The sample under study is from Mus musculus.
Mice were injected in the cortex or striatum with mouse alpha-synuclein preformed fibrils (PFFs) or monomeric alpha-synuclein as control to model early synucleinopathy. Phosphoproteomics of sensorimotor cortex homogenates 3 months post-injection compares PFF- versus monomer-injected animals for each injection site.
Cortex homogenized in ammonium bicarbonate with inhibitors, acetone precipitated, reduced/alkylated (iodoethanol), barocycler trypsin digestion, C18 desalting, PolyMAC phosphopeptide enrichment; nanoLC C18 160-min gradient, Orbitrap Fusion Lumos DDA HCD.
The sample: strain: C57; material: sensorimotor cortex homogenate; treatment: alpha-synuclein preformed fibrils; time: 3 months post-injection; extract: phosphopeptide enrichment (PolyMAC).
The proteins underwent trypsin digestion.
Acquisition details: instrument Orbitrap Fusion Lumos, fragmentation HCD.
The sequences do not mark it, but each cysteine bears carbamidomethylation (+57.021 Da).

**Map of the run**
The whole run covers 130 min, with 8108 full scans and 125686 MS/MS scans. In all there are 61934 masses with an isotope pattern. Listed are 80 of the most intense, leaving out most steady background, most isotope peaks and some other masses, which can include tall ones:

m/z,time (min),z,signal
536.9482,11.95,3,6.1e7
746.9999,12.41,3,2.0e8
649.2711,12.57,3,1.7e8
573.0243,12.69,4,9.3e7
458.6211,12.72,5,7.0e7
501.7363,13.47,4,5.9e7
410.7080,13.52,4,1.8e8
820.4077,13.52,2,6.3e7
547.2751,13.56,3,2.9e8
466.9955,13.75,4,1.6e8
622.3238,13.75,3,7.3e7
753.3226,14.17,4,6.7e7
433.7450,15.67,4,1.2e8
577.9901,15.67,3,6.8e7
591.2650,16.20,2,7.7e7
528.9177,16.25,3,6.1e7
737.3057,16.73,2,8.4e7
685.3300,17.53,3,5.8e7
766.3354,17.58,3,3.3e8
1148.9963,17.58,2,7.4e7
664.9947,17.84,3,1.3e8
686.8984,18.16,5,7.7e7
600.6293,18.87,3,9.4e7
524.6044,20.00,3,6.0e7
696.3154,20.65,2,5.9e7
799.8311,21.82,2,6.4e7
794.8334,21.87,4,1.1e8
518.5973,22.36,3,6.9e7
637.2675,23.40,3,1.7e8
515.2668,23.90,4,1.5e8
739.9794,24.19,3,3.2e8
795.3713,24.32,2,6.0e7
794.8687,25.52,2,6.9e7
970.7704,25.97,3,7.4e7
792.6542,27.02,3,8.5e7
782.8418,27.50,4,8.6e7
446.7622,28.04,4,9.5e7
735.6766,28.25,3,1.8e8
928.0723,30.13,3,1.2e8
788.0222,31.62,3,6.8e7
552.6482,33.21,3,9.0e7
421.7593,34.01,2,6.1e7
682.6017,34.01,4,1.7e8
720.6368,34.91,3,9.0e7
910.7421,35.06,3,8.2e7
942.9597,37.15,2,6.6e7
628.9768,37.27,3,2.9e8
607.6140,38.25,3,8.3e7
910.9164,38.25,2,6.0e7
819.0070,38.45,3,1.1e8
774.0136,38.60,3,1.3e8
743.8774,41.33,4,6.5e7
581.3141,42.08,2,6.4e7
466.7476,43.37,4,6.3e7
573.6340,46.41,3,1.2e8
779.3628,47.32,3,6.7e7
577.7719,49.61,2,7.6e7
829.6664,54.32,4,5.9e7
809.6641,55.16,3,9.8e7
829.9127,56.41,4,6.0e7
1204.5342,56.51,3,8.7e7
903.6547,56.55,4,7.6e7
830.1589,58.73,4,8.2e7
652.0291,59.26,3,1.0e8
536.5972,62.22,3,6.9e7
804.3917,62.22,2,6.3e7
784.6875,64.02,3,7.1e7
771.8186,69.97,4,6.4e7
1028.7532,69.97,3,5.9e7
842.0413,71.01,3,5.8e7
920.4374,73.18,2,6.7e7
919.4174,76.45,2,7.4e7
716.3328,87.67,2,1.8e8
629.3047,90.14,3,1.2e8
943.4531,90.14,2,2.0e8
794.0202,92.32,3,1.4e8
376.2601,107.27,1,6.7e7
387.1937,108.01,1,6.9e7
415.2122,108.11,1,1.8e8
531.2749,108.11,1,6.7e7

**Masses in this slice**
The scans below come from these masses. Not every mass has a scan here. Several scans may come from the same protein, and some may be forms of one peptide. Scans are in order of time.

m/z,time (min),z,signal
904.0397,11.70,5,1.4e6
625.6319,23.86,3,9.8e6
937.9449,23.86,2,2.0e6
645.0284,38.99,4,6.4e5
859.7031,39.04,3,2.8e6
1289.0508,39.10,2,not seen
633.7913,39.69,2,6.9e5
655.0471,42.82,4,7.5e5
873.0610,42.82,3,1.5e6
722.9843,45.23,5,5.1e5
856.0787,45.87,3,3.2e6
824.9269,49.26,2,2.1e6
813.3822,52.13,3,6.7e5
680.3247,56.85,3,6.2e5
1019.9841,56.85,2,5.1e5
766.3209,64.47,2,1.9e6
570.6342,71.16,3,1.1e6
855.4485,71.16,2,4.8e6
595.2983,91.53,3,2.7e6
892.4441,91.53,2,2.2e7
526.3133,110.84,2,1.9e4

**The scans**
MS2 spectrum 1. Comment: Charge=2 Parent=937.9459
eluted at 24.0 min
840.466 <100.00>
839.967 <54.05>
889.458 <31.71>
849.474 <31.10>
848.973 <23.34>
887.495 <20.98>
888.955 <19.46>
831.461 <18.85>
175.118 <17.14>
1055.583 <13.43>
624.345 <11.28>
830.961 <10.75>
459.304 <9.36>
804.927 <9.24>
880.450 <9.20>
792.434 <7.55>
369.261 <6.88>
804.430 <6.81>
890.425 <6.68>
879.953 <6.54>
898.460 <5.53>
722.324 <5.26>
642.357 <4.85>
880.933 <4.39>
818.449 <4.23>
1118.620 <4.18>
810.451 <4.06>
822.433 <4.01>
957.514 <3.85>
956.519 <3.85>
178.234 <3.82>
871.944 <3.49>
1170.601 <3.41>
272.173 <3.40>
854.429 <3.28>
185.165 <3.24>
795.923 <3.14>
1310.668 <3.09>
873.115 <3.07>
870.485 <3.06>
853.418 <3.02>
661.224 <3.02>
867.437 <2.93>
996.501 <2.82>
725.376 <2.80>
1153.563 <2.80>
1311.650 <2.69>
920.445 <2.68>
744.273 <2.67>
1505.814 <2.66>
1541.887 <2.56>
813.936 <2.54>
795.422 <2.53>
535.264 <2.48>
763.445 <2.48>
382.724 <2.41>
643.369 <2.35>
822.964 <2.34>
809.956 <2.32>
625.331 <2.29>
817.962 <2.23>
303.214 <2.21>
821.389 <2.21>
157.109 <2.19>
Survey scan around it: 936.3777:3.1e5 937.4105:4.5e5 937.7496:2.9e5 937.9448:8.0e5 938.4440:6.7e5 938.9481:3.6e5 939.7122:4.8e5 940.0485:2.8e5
First choice: VIRS(+79.97)ADVS(+79.97)PTTEGVKR
Confidence: highly likely
Protein: Tripartite motif-containing protein 2 (Trim2, Q9ESN6)
Peaks accounted for:
ion	m/z
y1	175.12
y2	303.21
y4	459.30
y8	887.50
y10	1153.56
b3	369.26
b6	722.32
b7	821.39
y1-H2O	157.11
y9-H3PO4	956.52
y10-H3PO4	1055.58
b6-H3PO4	624.35
a2	185.17
prec-H3PO4++	888.96
prec-H3PO4++ isotope	889.46
y9-H3PO4 isotope	957.51

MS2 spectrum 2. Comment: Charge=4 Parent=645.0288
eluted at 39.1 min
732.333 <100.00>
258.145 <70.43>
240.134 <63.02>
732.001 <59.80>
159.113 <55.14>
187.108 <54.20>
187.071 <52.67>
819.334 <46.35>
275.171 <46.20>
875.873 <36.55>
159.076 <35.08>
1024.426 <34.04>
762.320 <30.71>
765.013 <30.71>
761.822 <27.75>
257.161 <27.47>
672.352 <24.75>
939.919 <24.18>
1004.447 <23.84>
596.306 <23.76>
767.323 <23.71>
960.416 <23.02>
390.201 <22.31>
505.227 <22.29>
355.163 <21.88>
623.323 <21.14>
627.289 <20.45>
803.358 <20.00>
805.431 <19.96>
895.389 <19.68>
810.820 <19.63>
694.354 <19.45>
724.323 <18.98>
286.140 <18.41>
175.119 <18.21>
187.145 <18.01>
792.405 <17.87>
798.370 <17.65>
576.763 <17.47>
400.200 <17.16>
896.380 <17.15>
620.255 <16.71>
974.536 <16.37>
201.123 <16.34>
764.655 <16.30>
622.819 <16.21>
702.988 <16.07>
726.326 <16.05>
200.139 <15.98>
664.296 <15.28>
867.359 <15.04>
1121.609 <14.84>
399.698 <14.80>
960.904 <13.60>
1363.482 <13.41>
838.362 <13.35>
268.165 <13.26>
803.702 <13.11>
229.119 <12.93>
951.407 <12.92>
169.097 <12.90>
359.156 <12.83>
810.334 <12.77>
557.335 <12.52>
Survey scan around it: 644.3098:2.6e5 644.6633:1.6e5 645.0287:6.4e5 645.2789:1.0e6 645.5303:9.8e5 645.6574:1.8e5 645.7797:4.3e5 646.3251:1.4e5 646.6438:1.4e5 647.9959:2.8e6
First choice: ADVSVEKLDGES(+79.97)DKEQFDDDQK
Confidence: almost certain
Protein: Calmodulin-regulated spectrin-associated protein 2 (Camsap2, Q8C1B1)
Peaks accounted for:
ion	m/z
y2	275.17
y3	390.20
y4	505.23
y5	620.26
y6	767.32
y7	895.39
y8	1024.43
y9++	576.76
y13++	810.82
y19+++	764.66
b2	187.07
b3	286.14
y2-H2O	257.16
y13-H3PO4++	761.82
y14-H3PO4++	819.33
y15-H3PO4++	875.87
y16-H3PO4++	939.92
y17-H3PO4++	1004.45
b4-H2O	355.16
b13-H3PO4++	664.30
a2	159.08
a3	258.15
y13-H3PO4++ isotope	762.32

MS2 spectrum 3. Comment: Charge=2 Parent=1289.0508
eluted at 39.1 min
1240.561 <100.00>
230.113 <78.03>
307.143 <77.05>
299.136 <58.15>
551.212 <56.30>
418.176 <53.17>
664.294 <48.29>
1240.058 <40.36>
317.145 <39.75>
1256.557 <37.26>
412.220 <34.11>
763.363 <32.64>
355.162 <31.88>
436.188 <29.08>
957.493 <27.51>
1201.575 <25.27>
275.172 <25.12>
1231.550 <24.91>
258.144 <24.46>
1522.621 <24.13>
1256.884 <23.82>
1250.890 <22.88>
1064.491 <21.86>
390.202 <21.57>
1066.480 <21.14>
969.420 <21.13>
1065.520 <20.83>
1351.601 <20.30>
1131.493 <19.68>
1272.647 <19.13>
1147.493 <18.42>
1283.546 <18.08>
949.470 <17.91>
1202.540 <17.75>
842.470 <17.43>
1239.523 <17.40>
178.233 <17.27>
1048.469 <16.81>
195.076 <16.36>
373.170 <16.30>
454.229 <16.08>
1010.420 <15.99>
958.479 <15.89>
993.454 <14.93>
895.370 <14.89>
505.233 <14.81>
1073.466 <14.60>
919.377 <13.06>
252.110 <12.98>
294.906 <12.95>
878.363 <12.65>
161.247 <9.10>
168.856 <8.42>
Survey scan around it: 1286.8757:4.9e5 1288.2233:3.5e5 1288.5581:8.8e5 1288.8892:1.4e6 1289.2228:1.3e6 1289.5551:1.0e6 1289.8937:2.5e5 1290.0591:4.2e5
Same neutral mass as scan 2, in a different charge state and at about the same time. Recurring here: that scan's y2, y3, y4 and y7.
First choice: ADVSVEKLDGES(+79.97)DKEQFDDDQK
Confidence: highly likely
Protein: Calmodulin-regulated spectrin-associated protein 2 (Camsap2, Q8C1B1)
Peaks accounted for:
ion	m/z
y2	275.17
y3	390.20
y4	505.23
y7	895.37
b4	373.17
b8	842.47
b9	957.49
y7-NH3	878.36
y13-H3PO4	1522.62
b4-H2O	355.16
b5-H2O	454.23
b13-H3PO4++	664.29
a3	258.14
prec-H3PO4++	1240.06
prec-H3PO4++ isotope	1240.56

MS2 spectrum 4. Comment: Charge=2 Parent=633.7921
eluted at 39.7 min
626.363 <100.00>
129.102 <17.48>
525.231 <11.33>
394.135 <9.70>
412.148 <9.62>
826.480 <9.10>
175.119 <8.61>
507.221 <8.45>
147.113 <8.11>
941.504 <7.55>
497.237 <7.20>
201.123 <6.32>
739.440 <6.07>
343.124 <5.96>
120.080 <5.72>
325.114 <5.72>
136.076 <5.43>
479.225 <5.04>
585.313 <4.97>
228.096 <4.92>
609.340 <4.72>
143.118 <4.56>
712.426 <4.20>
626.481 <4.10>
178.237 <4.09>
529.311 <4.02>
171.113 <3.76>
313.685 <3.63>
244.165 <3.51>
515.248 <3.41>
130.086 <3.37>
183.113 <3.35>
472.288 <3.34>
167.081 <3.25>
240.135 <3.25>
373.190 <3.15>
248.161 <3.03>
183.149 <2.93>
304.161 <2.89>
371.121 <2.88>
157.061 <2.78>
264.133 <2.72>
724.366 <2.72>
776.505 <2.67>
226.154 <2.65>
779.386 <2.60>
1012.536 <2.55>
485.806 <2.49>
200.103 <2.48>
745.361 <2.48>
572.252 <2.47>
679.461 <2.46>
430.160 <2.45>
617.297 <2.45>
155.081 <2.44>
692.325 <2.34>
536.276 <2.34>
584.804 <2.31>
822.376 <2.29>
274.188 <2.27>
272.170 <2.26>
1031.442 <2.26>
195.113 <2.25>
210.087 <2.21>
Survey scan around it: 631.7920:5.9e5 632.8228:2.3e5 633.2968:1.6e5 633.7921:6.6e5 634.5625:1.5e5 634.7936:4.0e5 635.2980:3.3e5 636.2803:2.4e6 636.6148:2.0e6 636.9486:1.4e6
First choice: S(+79.97)SADSLPGPISR
Confidence: about even
Alternative assignments: SS(+79.97)ADSLPGPISR (about even)
Same sequence; the site is what is uncertain.
Protein: Nuclear receptor coactivator 5 (Ncoa5, Q91W39)
Peaks accounted for, taking the likeliest candidate:
ion	m/z
y1	175.12
y4	472.29
y5	529.31
y6	626.36
y6++	313.69
y7	739.44
y8	826.48
y9	941.50
y10	1012.54
y6-NH3	609.34
b2-H3PO4	157.06
b3-H3PO4	228.10
b4-H3PO4	343.12
b5-H3PO4	430.16
prec-H3PO4++	584.80
int(PG)	155.08
int(SL-H2O)	183.11
int(SL)	201.12

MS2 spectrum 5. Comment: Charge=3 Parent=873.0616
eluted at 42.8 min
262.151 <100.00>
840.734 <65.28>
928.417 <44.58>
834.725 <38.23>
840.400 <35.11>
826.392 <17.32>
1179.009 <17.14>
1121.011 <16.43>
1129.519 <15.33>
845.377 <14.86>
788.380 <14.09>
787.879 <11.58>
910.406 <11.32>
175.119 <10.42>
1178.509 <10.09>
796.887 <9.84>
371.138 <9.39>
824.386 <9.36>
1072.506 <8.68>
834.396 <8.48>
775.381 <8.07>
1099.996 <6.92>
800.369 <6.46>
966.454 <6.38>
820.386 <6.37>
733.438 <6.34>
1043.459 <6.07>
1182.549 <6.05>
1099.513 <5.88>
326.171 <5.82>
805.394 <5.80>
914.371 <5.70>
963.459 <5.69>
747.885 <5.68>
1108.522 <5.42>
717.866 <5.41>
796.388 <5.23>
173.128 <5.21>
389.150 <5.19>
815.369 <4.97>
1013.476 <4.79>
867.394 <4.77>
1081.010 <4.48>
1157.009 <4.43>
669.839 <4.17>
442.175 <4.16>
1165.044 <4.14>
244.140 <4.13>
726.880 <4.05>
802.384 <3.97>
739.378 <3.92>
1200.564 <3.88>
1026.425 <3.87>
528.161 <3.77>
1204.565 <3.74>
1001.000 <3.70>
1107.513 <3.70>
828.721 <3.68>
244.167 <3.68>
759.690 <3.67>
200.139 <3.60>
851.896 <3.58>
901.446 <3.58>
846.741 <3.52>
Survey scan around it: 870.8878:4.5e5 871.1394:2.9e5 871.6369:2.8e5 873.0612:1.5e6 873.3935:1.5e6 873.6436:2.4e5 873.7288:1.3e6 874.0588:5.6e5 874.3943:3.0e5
First choice: (+42.01)-MNTAPSRPS(+79.97)PTRRDPYSFGDSR
Confidence: more likely than not
Alternative assignments: (+42.01)-MNTAPSRPSPT(+79.97)RRDPYSFGDSR (less likely)
Same sequence; the site is what is uncertain.
Protein: Nuclear receptor coactivator 5 (Ncoa5, Q91W39)
Peaks accounted for, taking the likeliest candidate:
ion	m/z
y1	175.12
y2	262.15
y8	928.42
y9	1043.46
b3	389.15
b7	800.37
b13++	787.88
b14++	845.38
b19++	1121.01
b20++	1178.51
y2-H2O	244.14
y8-H2O	910.41
y9-NH3	1026.43
y20-NH3++	1157.01
b3-H2O	371.14
b4-H2O	442.18
b9-H3PO4	966.45
b14-H3PO4++	796.39
b20-H3PO4++	1129.52
prec-H3PO4+++	840.40
prec-NH3+++	867.39
b13++ isotope	788.38
b14-H3PO4++ isotope	796.89
prec-H3PO4+++ isotope	840.73
b20++ isotope	1179.01

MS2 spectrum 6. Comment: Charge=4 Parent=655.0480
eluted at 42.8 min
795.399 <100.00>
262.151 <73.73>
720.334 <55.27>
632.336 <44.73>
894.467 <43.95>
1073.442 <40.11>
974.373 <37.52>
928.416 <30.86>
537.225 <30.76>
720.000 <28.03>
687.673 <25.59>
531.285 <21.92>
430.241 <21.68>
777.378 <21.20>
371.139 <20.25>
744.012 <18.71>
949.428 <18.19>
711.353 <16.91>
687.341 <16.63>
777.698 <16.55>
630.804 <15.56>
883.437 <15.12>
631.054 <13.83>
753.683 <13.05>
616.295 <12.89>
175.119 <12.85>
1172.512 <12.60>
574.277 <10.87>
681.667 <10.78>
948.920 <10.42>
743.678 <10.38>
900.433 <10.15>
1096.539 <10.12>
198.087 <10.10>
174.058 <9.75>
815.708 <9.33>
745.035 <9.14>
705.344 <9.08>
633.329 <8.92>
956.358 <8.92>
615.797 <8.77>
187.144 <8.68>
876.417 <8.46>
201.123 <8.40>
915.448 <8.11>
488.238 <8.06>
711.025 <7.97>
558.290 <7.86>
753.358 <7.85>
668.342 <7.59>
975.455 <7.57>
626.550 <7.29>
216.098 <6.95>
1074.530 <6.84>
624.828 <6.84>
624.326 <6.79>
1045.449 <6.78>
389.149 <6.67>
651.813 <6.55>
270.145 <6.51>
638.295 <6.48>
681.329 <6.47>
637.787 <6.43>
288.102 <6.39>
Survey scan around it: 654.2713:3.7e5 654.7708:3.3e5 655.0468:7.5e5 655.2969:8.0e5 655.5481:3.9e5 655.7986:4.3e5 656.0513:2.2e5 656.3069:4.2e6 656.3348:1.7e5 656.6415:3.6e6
First choice: (+42.01)-MNTAPSRPS(+79.97)PTRRDPYSFGDSR
Confidence: more likely than not
Alternative assignments: (+42.01)-MNTAPS(+79.97)RPSPTRRDPYSFGDSR (less likely)
Same sequence; the site is what is uncertain.
Protein: Nuclear receptor coactivator 5 (Ncoa5, Q91W39)
Peaks accounted for, taking the likeliest candidate:
ion	m/z
y1	175.12
y2	262.15
y8	928.42
y13++	777.38
y18+++	720.00
y19+++	743.68
b1	174.06
b2	288.10
b3	389.15
y12-NH3++	720.33
b3-H2O	371.14
int(TAP)	270.15
y19+++ isotope	744.01

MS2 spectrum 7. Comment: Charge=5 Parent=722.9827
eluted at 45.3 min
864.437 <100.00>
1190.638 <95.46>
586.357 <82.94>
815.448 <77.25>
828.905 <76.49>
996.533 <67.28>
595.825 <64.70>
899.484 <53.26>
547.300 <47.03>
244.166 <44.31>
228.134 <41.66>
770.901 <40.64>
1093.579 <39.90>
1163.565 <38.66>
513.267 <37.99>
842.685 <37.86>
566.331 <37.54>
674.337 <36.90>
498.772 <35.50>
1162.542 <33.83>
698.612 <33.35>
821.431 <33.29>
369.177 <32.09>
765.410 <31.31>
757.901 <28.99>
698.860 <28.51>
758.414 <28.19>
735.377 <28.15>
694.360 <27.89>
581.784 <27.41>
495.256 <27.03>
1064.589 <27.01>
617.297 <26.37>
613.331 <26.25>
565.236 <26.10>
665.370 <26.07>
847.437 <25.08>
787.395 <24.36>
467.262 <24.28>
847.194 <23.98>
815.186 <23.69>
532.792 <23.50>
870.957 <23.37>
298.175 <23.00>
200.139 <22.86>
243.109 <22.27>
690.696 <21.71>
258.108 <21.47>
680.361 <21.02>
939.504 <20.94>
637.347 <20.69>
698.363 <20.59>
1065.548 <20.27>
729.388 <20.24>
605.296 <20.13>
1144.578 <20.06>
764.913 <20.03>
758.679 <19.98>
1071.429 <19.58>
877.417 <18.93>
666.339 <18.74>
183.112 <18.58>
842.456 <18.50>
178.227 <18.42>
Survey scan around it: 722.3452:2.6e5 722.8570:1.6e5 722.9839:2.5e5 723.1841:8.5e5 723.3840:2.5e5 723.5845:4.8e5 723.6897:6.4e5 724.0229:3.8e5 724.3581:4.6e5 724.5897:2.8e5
First choice: LNQEALQTGRPLSPIGHAPGPSVKPTSPSKPGS(+79.97)PK
Confidence: about even
Protein: Synaptopodin (Synpo, Q8CC35), if the peptide is right
Peaks accounted for:
ion	m/z
y2	244.17
y5	565.24
y8	877.42
y11	1162.54
y11++	581.78
y15++	787.40
y17++	864.44
b2	228.13
y5-H3PO4	467.26
y11-H3PO4	1064.59
y11-H3PO4++	532.79
y17-H3PO4++	815.45
b10-H2O	1093.58
b10-H2O++	547.30
b11-H2O	1190.64
b11-H2O++	595.83
a2	200.14
int(PLS)	298.18
int(PGPSVK)	566.33

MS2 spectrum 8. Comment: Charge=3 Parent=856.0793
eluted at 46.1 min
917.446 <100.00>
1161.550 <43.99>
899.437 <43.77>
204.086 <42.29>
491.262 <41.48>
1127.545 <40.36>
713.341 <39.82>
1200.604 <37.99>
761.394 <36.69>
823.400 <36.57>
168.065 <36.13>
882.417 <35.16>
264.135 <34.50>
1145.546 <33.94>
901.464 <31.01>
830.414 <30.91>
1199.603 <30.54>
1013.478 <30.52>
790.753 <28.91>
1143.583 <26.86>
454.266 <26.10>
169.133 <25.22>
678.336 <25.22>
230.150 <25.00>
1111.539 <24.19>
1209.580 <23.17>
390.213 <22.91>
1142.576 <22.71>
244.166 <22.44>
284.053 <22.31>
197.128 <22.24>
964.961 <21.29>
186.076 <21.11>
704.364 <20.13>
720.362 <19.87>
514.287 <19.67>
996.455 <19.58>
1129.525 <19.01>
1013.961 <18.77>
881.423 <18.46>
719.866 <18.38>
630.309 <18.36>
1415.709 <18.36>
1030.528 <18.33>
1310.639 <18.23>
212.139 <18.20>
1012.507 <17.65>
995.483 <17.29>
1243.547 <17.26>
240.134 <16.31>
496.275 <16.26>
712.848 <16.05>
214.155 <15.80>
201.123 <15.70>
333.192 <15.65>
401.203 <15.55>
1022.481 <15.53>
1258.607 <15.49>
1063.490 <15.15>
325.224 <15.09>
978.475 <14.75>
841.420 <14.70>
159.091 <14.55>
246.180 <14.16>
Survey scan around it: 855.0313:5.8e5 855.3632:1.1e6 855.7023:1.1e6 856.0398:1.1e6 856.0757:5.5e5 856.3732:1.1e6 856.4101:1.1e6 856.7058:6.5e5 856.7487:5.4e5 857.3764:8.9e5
First choice: KTPVKEPNSENVDISS(+79.97)GGGVTGWK
Confidence: more likely than not
Alternative assignments: KTPVKEPNSENVDIS(+79.97)SGGGVTGWK (less likely)
Same sequence; the site is what is uncertain.
Protein: Ras-related protein Rab-10 (Rab10, P61027)
Peaks accounted for, taking the likeliest candidate:
ion	m/z
y2	333.19
y3	390.21
y4	491.26
y7	704.36
y8	761.39
y12	1243.55
b2	230.15
b13++	719.87
y9-H3PO4	830.41
y10-H3PO4	917.45
y11-H3PO4	1030.53
y12-H3PO4	1145.55
b2-H2O	212.14
int(PVK)	325.22
int(PVKE)	454.27
W immonium	159.09
b13++ isotope	720.36

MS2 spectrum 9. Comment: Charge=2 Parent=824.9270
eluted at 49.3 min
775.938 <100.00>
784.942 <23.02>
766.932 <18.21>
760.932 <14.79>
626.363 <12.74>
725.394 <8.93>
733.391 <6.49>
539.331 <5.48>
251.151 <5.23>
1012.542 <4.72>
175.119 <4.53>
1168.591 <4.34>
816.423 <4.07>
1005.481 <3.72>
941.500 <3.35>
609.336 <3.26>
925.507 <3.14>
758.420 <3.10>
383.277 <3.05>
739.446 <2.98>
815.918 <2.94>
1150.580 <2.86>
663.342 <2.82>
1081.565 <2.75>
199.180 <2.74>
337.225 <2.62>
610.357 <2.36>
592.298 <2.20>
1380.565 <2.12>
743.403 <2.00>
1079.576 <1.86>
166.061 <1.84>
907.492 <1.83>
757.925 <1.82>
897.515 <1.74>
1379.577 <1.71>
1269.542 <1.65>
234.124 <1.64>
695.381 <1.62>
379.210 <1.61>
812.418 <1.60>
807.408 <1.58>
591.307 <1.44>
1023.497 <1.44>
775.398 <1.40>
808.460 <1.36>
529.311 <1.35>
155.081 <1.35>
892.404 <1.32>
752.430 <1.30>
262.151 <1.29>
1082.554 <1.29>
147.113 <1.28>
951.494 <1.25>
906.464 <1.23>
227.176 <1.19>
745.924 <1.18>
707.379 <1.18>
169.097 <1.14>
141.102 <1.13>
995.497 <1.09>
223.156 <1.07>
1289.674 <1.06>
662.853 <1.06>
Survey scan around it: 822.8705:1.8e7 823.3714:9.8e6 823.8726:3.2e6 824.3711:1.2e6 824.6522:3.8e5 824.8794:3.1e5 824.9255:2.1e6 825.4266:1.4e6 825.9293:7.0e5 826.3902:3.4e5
First choice: LLRSS(+79.97)ADSLPGPISR
Confidence: more likely than not
Alternative assignments: LLRS(+79.97)SADSLPGPISR (less likely)
Same sequence; the site is what is uncertain.
Protein: Nuclear receptor coactivator 5 (Ncoa5, Q91W39)
Peaks accounted for, taking the likeliest candidate:
ion	m/z
y1	175.12
y2	262.15
y5	529.31
y6	626.36
y7	739.45
y9	941.50
y10	1012.54
b2	227.18
b3	383.28
b9	1023.50
y6-NH3	609.34
y8-H2O	808.46
y11-H3PO4	1081.57
y12-H3PO4	1168.59
y13-H3PO4++	662.85
b5-H3PO4	539.33
b7-H3PO4	725.39
b8-H3PO4	812.42
b8-H2O	892.40
b9-H3PO4	925.51
b9-H2O	1005.48
b11-H3PO4	1079.58
a2	199.18
a9	995.50
prec-H3PO4++	775.94
prec-H2O++	815.92
int(PG)	155.08
prec-H2O++ isotope	816.42

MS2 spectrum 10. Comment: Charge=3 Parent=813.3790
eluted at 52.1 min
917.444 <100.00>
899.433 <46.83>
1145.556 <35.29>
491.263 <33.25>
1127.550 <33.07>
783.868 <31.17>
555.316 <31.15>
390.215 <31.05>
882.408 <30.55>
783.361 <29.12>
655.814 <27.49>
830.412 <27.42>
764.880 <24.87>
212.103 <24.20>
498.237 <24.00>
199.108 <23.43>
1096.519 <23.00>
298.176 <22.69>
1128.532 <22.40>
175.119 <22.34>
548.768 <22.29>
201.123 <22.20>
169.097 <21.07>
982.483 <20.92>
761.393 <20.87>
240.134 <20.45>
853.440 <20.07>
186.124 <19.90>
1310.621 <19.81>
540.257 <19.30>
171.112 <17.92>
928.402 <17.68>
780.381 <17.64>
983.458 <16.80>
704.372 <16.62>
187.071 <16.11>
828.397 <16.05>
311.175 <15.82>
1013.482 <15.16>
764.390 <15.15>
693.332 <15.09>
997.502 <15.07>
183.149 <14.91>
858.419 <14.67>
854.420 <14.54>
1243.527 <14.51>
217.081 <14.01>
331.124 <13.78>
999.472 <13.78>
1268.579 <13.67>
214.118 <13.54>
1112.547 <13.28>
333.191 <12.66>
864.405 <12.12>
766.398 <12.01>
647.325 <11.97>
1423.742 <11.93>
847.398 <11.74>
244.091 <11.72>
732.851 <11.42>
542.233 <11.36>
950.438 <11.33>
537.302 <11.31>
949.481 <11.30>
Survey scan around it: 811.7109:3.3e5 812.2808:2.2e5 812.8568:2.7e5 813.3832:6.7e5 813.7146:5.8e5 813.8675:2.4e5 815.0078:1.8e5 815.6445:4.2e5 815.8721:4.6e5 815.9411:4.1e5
First choice: TPVKEPNSENVDISS(+79.97)GGGVTGWK
Confidence: highly likely
Protein: Ras-related protein Rab-10 (Rab10, P61027)
Peaks accounted for:
ion	m/z
y2	333.19
y3	390.22
y4	491.26
y7	704.37
y8	761.39
y9	928.40
y12	1243.53
b2	199.11
b3	298.18
b5	555.32
b8	853.44
b9	982.48
b10	1096.52
b10++	548.77
b12	1310.62
b12++	655.81
y9-H3PO4	830.41
y10-H3PO4	917.44
y12-H3PO4	1145.56
b5-H2O	537.30
b10-NH3++	540.26
b17-H3PO4++	847.40
a2	171.11
int(NV-CO)	186.12
int(IS)	201.12
int(PN)	212.10
int(NV)	214.12
int(SE)	217.08
int(EN)	244.09
int(NSE)	331.12

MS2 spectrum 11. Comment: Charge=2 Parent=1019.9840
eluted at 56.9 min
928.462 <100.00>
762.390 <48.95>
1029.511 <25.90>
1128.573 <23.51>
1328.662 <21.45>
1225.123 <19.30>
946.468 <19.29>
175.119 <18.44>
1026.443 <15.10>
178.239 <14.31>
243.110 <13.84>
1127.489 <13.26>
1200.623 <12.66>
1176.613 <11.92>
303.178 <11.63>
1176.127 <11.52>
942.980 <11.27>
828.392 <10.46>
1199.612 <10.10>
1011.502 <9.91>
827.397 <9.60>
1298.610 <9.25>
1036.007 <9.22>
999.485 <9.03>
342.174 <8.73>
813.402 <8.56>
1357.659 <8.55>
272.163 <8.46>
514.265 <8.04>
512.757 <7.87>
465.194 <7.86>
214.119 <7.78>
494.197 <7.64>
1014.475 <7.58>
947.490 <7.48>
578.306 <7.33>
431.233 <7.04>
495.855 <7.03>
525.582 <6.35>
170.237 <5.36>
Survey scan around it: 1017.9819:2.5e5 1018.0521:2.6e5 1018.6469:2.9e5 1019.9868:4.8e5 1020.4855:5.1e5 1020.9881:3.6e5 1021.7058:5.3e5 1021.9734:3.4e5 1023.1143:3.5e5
First choice: VNQSALEAVTPS(+79.97)PSFQQR
Confidence: highly likely
Protein: DCC-interacting protein 13-alpha (Appl1, Q8K3H0)
Peaks accounted for:
ion	m/z
y1	175.12
y2	303.18
y3	431.23
y4	578.31
y6	762.39
y8	1026.44
y9	1127.49
b2	214.12
b3	342.17
b8	813.40
y8-H3PO4	928.46
y9-H3PO4	1029.51
y10-H3PO4	1128.57
y11-H3PO4	1199.61
y12-H3PO4	1328.66
int(NQ)	243.11
int(SAL)	272.16
y11-H3PO4 isotope	1200.62

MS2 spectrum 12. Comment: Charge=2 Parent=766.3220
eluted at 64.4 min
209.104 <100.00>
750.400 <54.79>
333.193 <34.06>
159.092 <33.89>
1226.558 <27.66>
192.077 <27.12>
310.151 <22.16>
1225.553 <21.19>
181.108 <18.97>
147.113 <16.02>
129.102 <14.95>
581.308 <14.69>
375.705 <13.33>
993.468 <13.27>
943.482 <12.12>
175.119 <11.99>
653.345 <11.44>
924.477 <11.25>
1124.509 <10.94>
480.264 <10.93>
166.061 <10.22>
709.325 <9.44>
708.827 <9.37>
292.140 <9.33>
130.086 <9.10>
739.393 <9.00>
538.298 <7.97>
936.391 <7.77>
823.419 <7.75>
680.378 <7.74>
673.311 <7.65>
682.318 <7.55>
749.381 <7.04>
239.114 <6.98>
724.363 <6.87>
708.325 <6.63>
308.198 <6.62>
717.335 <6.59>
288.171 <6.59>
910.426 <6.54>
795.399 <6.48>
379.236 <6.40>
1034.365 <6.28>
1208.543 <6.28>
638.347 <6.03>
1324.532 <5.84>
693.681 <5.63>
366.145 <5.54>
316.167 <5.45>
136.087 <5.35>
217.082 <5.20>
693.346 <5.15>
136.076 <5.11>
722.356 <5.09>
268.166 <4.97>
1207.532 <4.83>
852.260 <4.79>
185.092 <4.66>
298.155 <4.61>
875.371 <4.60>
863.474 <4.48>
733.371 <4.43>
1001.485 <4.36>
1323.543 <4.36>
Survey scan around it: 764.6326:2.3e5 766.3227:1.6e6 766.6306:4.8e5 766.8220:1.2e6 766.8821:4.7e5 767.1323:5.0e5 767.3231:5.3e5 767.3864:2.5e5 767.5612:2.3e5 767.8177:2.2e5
First choice: AHTMT(+79.97)DDVTFWK
Confidence: almost certain
Protein: Clathrin heavy chain 1 (Cltc, Q68FD5)
Peaks accounted for:
ion	m/z
y1	147.11
y2	333.19
y3	480.26
y4	581.31
y5	680.38
y6	795.40
y7	910.43
y10	1323.54
b2	209.10
b3	310.15
b7	852.26
y1-H2O	129.10
y1-NH3	130.09
y2-NH3	316.17
y8-H3PO4	993.47
y9-H3PO4	1124.51
y10-H3PO4	1225.55
b3-H2O	292.14
b9-H2O	1034.37
a2	181.11
prec-H3PO4++	717.34
int(HT)	239.11
W immonium	159.09
y10-H3PO4 isotope	1226.56

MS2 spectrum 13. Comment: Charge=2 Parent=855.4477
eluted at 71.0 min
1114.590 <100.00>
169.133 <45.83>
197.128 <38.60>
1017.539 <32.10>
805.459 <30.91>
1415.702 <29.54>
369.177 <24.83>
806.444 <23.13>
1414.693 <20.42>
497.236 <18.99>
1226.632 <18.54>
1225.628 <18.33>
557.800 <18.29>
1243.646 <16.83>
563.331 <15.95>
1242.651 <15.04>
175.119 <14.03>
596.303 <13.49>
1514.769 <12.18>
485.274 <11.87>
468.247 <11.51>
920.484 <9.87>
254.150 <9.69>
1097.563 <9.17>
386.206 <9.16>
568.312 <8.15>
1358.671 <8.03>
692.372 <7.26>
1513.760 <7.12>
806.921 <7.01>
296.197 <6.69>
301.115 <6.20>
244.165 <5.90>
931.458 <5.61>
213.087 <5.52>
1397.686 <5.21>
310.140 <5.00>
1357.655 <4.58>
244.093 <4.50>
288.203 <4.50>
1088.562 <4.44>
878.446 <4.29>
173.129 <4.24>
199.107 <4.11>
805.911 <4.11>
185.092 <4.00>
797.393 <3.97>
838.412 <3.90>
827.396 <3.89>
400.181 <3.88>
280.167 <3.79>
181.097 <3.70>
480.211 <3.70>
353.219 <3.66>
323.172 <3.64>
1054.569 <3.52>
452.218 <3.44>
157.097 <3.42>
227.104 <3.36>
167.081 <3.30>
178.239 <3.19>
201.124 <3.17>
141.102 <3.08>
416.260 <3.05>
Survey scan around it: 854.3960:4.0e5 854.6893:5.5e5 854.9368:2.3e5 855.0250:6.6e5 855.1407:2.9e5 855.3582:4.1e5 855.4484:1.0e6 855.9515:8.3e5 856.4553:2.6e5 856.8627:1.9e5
First choice: VPVGDQPPDIEFQIR
Confidence: almost certain
Protein: Dynamin-1 (Dnm1, P39053)
Peaks accounted for:
ion	m/z
y1	175.12
y2	288.20
y3	416.26
y4	563.33
y5	692.37
y6	805.46
y7	920.48
y8	1017.54
y9	1114.59
y9++	557.80
y10	1242.65
y12	1414.69
y13	1513.76
y14++	805.91
b2	197.13
b3	296.20
b4	353.22
b5	468.25
b6	596.30
y9-NH3	1097.56
y10-NH3	1225.63
y12-NH3	1397.69
y14-NH3++	797.39
a2	169.13
a6	568.31
int(VG)	157.10
int(PD-CO)	185.09
int(PD)	213.09
int(DQ)	244.09
int(PVG)	254.15
int(GDQ)	301.12
int(PPD)	310.14
int(QPP)	323.17
int(PVGD)	369.18
int(VGDQ)	400.18
int(PVGDQ)	497.24
y10-NH3 isotope	1226.63
y10 isotope	1243.65
y12 isotope	1415.70
y13 isotope	1514.77

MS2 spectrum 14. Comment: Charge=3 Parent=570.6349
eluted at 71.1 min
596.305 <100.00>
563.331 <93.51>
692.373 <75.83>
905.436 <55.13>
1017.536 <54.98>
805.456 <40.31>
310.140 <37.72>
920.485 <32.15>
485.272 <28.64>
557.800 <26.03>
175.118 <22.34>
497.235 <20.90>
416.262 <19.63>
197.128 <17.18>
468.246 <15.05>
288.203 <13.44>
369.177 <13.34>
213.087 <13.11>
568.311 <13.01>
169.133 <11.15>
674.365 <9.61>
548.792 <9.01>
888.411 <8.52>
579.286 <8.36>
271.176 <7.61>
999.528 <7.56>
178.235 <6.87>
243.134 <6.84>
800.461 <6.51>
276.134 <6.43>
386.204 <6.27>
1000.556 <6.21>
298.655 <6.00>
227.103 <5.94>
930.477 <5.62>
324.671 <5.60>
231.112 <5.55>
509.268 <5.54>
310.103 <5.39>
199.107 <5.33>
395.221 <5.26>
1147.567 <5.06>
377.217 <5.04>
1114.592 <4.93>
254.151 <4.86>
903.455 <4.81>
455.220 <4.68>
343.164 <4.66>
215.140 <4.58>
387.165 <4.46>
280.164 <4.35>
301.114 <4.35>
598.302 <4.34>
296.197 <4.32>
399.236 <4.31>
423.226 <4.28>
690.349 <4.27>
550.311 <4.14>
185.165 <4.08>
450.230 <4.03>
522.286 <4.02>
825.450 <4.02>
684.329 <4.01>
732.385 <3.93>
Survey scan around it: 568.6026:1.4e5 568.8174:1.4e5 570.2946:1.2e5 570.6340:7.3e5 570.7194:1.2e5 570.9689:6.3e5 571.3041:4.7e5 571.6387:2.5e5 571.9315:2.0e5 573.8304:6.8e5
The same neutral mass as scan 13, in a different charge state and at about the same time. Recurring here: that scan's y3, y4, y5, y6, y7, y8, y9 and y9++.
First choice: VPVGDQPPDIEFQIR
Confidence: almost certain
Protein: Dynamin-1 (Dnm1, P39053)
Peaks accounted for:
ion	m/z
y1	175.12
y2	288.20
y3	416.26
y4	563.33
y5	692.37
y6	805.46
y7	920.49
y8	1017.54
y8++	509.27
y9	1114.59
y9++	557.80
b2	197.13
b3	296.20
b5	468.25
b6	596.31
b9	905.44
b11	1147.57
y2-NH3	271.18
y3-NH3	399.24
y5-H2O	674.37
y7-NH3	903.46
y8-H2O	999.53
y9-H2O++	548.79
b5-H2O	450.23
b9-NH3	888.41
a2	169.13
a6	568.31
int(PD)	213.09
int(IE-CO)	215.14
int(IE)	243.13
int(PVG)	254.15
int(FQ)	276.13
int(GDQ)	301.11
int(PPD)	310.14
int(PVGD)	369.18
int(PPDI)	423.23
int(PVGDQ)	497.24

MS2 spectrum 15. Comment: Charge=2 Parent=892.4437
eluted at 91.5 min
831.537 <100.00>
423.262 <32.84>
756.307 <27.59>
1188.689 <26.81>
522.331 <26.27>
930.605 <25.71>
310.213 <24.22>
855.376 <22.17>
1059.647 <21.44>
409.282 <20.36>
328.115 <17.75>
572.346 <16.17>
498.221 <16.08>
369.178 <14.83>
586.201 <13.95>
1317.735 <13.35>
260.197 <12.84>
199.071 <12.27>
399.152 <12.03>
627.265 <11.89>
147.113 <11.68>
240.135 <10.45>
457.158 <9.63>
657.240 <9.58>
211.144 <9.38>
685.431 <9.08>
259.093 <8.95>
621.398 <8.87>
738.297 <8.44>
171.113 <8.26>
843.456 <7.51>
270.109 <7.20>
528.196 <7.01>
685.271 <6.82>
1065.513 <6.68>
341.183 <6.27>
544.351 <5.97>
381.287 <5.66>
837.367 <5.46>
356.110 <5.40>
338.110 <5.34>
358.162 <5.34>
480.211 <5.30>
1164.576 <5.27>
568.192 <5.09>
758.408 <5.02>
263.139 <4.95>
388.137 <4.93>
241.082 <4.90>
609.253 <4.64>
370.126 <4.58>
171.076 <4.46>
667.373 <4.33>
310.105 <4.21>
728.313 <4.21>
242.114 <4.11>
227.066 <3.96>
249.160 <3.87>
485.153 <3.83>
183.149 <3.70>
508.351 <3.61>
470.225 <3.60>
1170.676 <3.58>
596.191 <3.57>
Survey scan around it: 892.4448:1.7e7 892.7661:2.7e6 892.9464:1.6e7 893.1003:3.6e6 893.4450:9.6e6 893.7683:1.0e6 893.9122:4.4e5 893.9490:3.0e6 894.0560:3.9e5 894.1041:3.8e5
First choice: VAS(+79.97)EEEEVPLVVYLK
Confidence: almost certain
Protein: Synaptopodin (Synpo, Q8CC35)
Peaks accounted for:
ion	m/z
y1	147.11
y2	260.20
y3	423.26
y4	522.33
y5	621.40
y7	831.54
y8	930.61
y9	1059.65
y10	1188.69
y11	1317.74
b2	171.11
b3	338.11
y10-H2O	1170.68
y13-H3PO4++	758.41
b3-H3PO4	240.14
b4-H3PO4	369.18
b5-H3PO4	498.22
b6-H3PO4	627.27
b7-H3PO4	756.31
b8-H3PO4	855.38
b10-H3PO4	1065.51
b11-H3PO4	1164.58
prec-H3PO4++	843.46
int(PL-CO)	183.15
int(PL)	211.14
int(EE-H2O)	241.08
int(EE)	259.09
int(VY)	263.14
int(VPL)	310.21
int(EEV)	358.16
int(EEE-H2O)	370.13
int(EEE)	388.14
int(VPLV)	409.28
int(PLVVY)	572.35
int(PLVVYL)	685.43

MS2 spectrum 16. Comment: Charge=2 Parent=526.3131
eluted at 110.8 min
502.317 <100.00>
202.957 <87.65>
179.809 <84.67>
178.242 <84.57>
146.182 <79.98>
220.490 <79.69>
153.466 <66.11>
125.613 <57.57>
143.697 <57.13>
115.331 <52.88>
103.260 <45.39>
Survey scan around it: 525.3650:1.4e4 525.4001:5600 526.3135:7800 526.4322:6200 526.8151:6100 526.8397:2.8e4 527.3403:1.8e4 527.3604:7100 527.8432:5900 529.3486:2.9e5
First choice: HWLIRQAK
Confidence: about even
Protein: N-acetylglucosamine-6-sulfatase (Gns, Q8BFR4), if the peptide is right
Peaks accounted for:
ion	m/z
y4	502.32

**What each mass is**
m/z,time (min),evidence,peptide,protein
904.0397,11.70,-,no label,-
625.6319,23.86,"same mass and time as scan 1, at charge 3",VIRS(+79.97)ADVS(+79.97)PTTEGVKR,Trim2
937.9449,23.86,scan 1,VIRS(+79.97)ADVS(+79.97)PTTEGVKR,Trim2
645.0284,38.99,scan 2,ADVSVEKLDGES(+79.97)DKEQFDDDQK,Camsap2
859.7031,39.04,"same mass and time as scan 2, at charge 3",ADVSVEKLDGES(+79.97)DKEQFDDDQK,Camsap2
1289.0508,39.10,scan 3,ADVSVEKLDGES(+79.97)DKEQFDDDQK,Camsap2
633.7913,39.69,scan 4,S(+79.97)SADSLPGPISR (site uncertain),Ncoa5
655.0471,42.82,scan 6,(+42.01)-MNTAPSRPS(+79.97)PTRRDPYSFGDSR (site uncertain),Ncoa5
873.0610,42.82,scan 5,(+42.01)-MNTAPSRPS(+79.97)PTRRDPYSFGDSR (site uncertain),Ncoa5
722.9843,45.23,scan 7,LNQEALQTGRPLSPIGHAPGPSVKPTSPSKPGS(+79.97)PK (uncertain),"Synpo, if the peptide is right"
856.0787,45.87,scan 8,KTPVKEPNSENVDISS(+79.97)GGGVTGWK (site uncertain),Rab10
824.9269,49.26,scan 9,LLRSS(+79.97)ADSLPGPISR (site uncertain),Ncoa5
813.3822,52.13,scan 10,TPVKEPNSENVDISS(+79.97)GGGVTGWK,Rab10
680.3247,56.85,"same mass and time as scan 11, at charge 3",VNQSALEAVTPS(+79.97)PSFQQR,Appl1
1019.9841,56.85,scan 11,VNQSALEAVTPS(+79.97)PSFQQR,Appl1
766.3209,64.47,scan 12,AHTMT(+79.97)DDVTFWK,Cltc
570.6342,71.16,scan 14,VPVGDQPPDIEFQIR,Dnm1
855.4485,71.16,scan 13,VPVGDQPPDIEFQIR,Dnm1
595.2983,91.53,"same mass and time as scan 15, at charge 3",VAS(+79.97)EEEEVPLVVYLK,Synpo
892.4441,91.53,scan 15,VAS(+79.97)EEEEVPLVVYLK,Synpo
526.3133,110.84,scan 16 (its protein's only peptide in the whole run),HWLIRQAK (uncertain),"Gns, if the peptide is right (rests on one peptide)"

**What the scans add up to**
- Scans 4, 5, 6 and 9: 3 peptides of Nuclear receptor coactivator 5 (Ncoa5, Q91W39). These scans cover residues 1-22 and 374-388 of its 579 residues.
- Scans 8 and 10: 2 peptides of Ras-related protein Rab-10 (Rab10, P61027). These scans cover residues 173-196 of its 200 residues.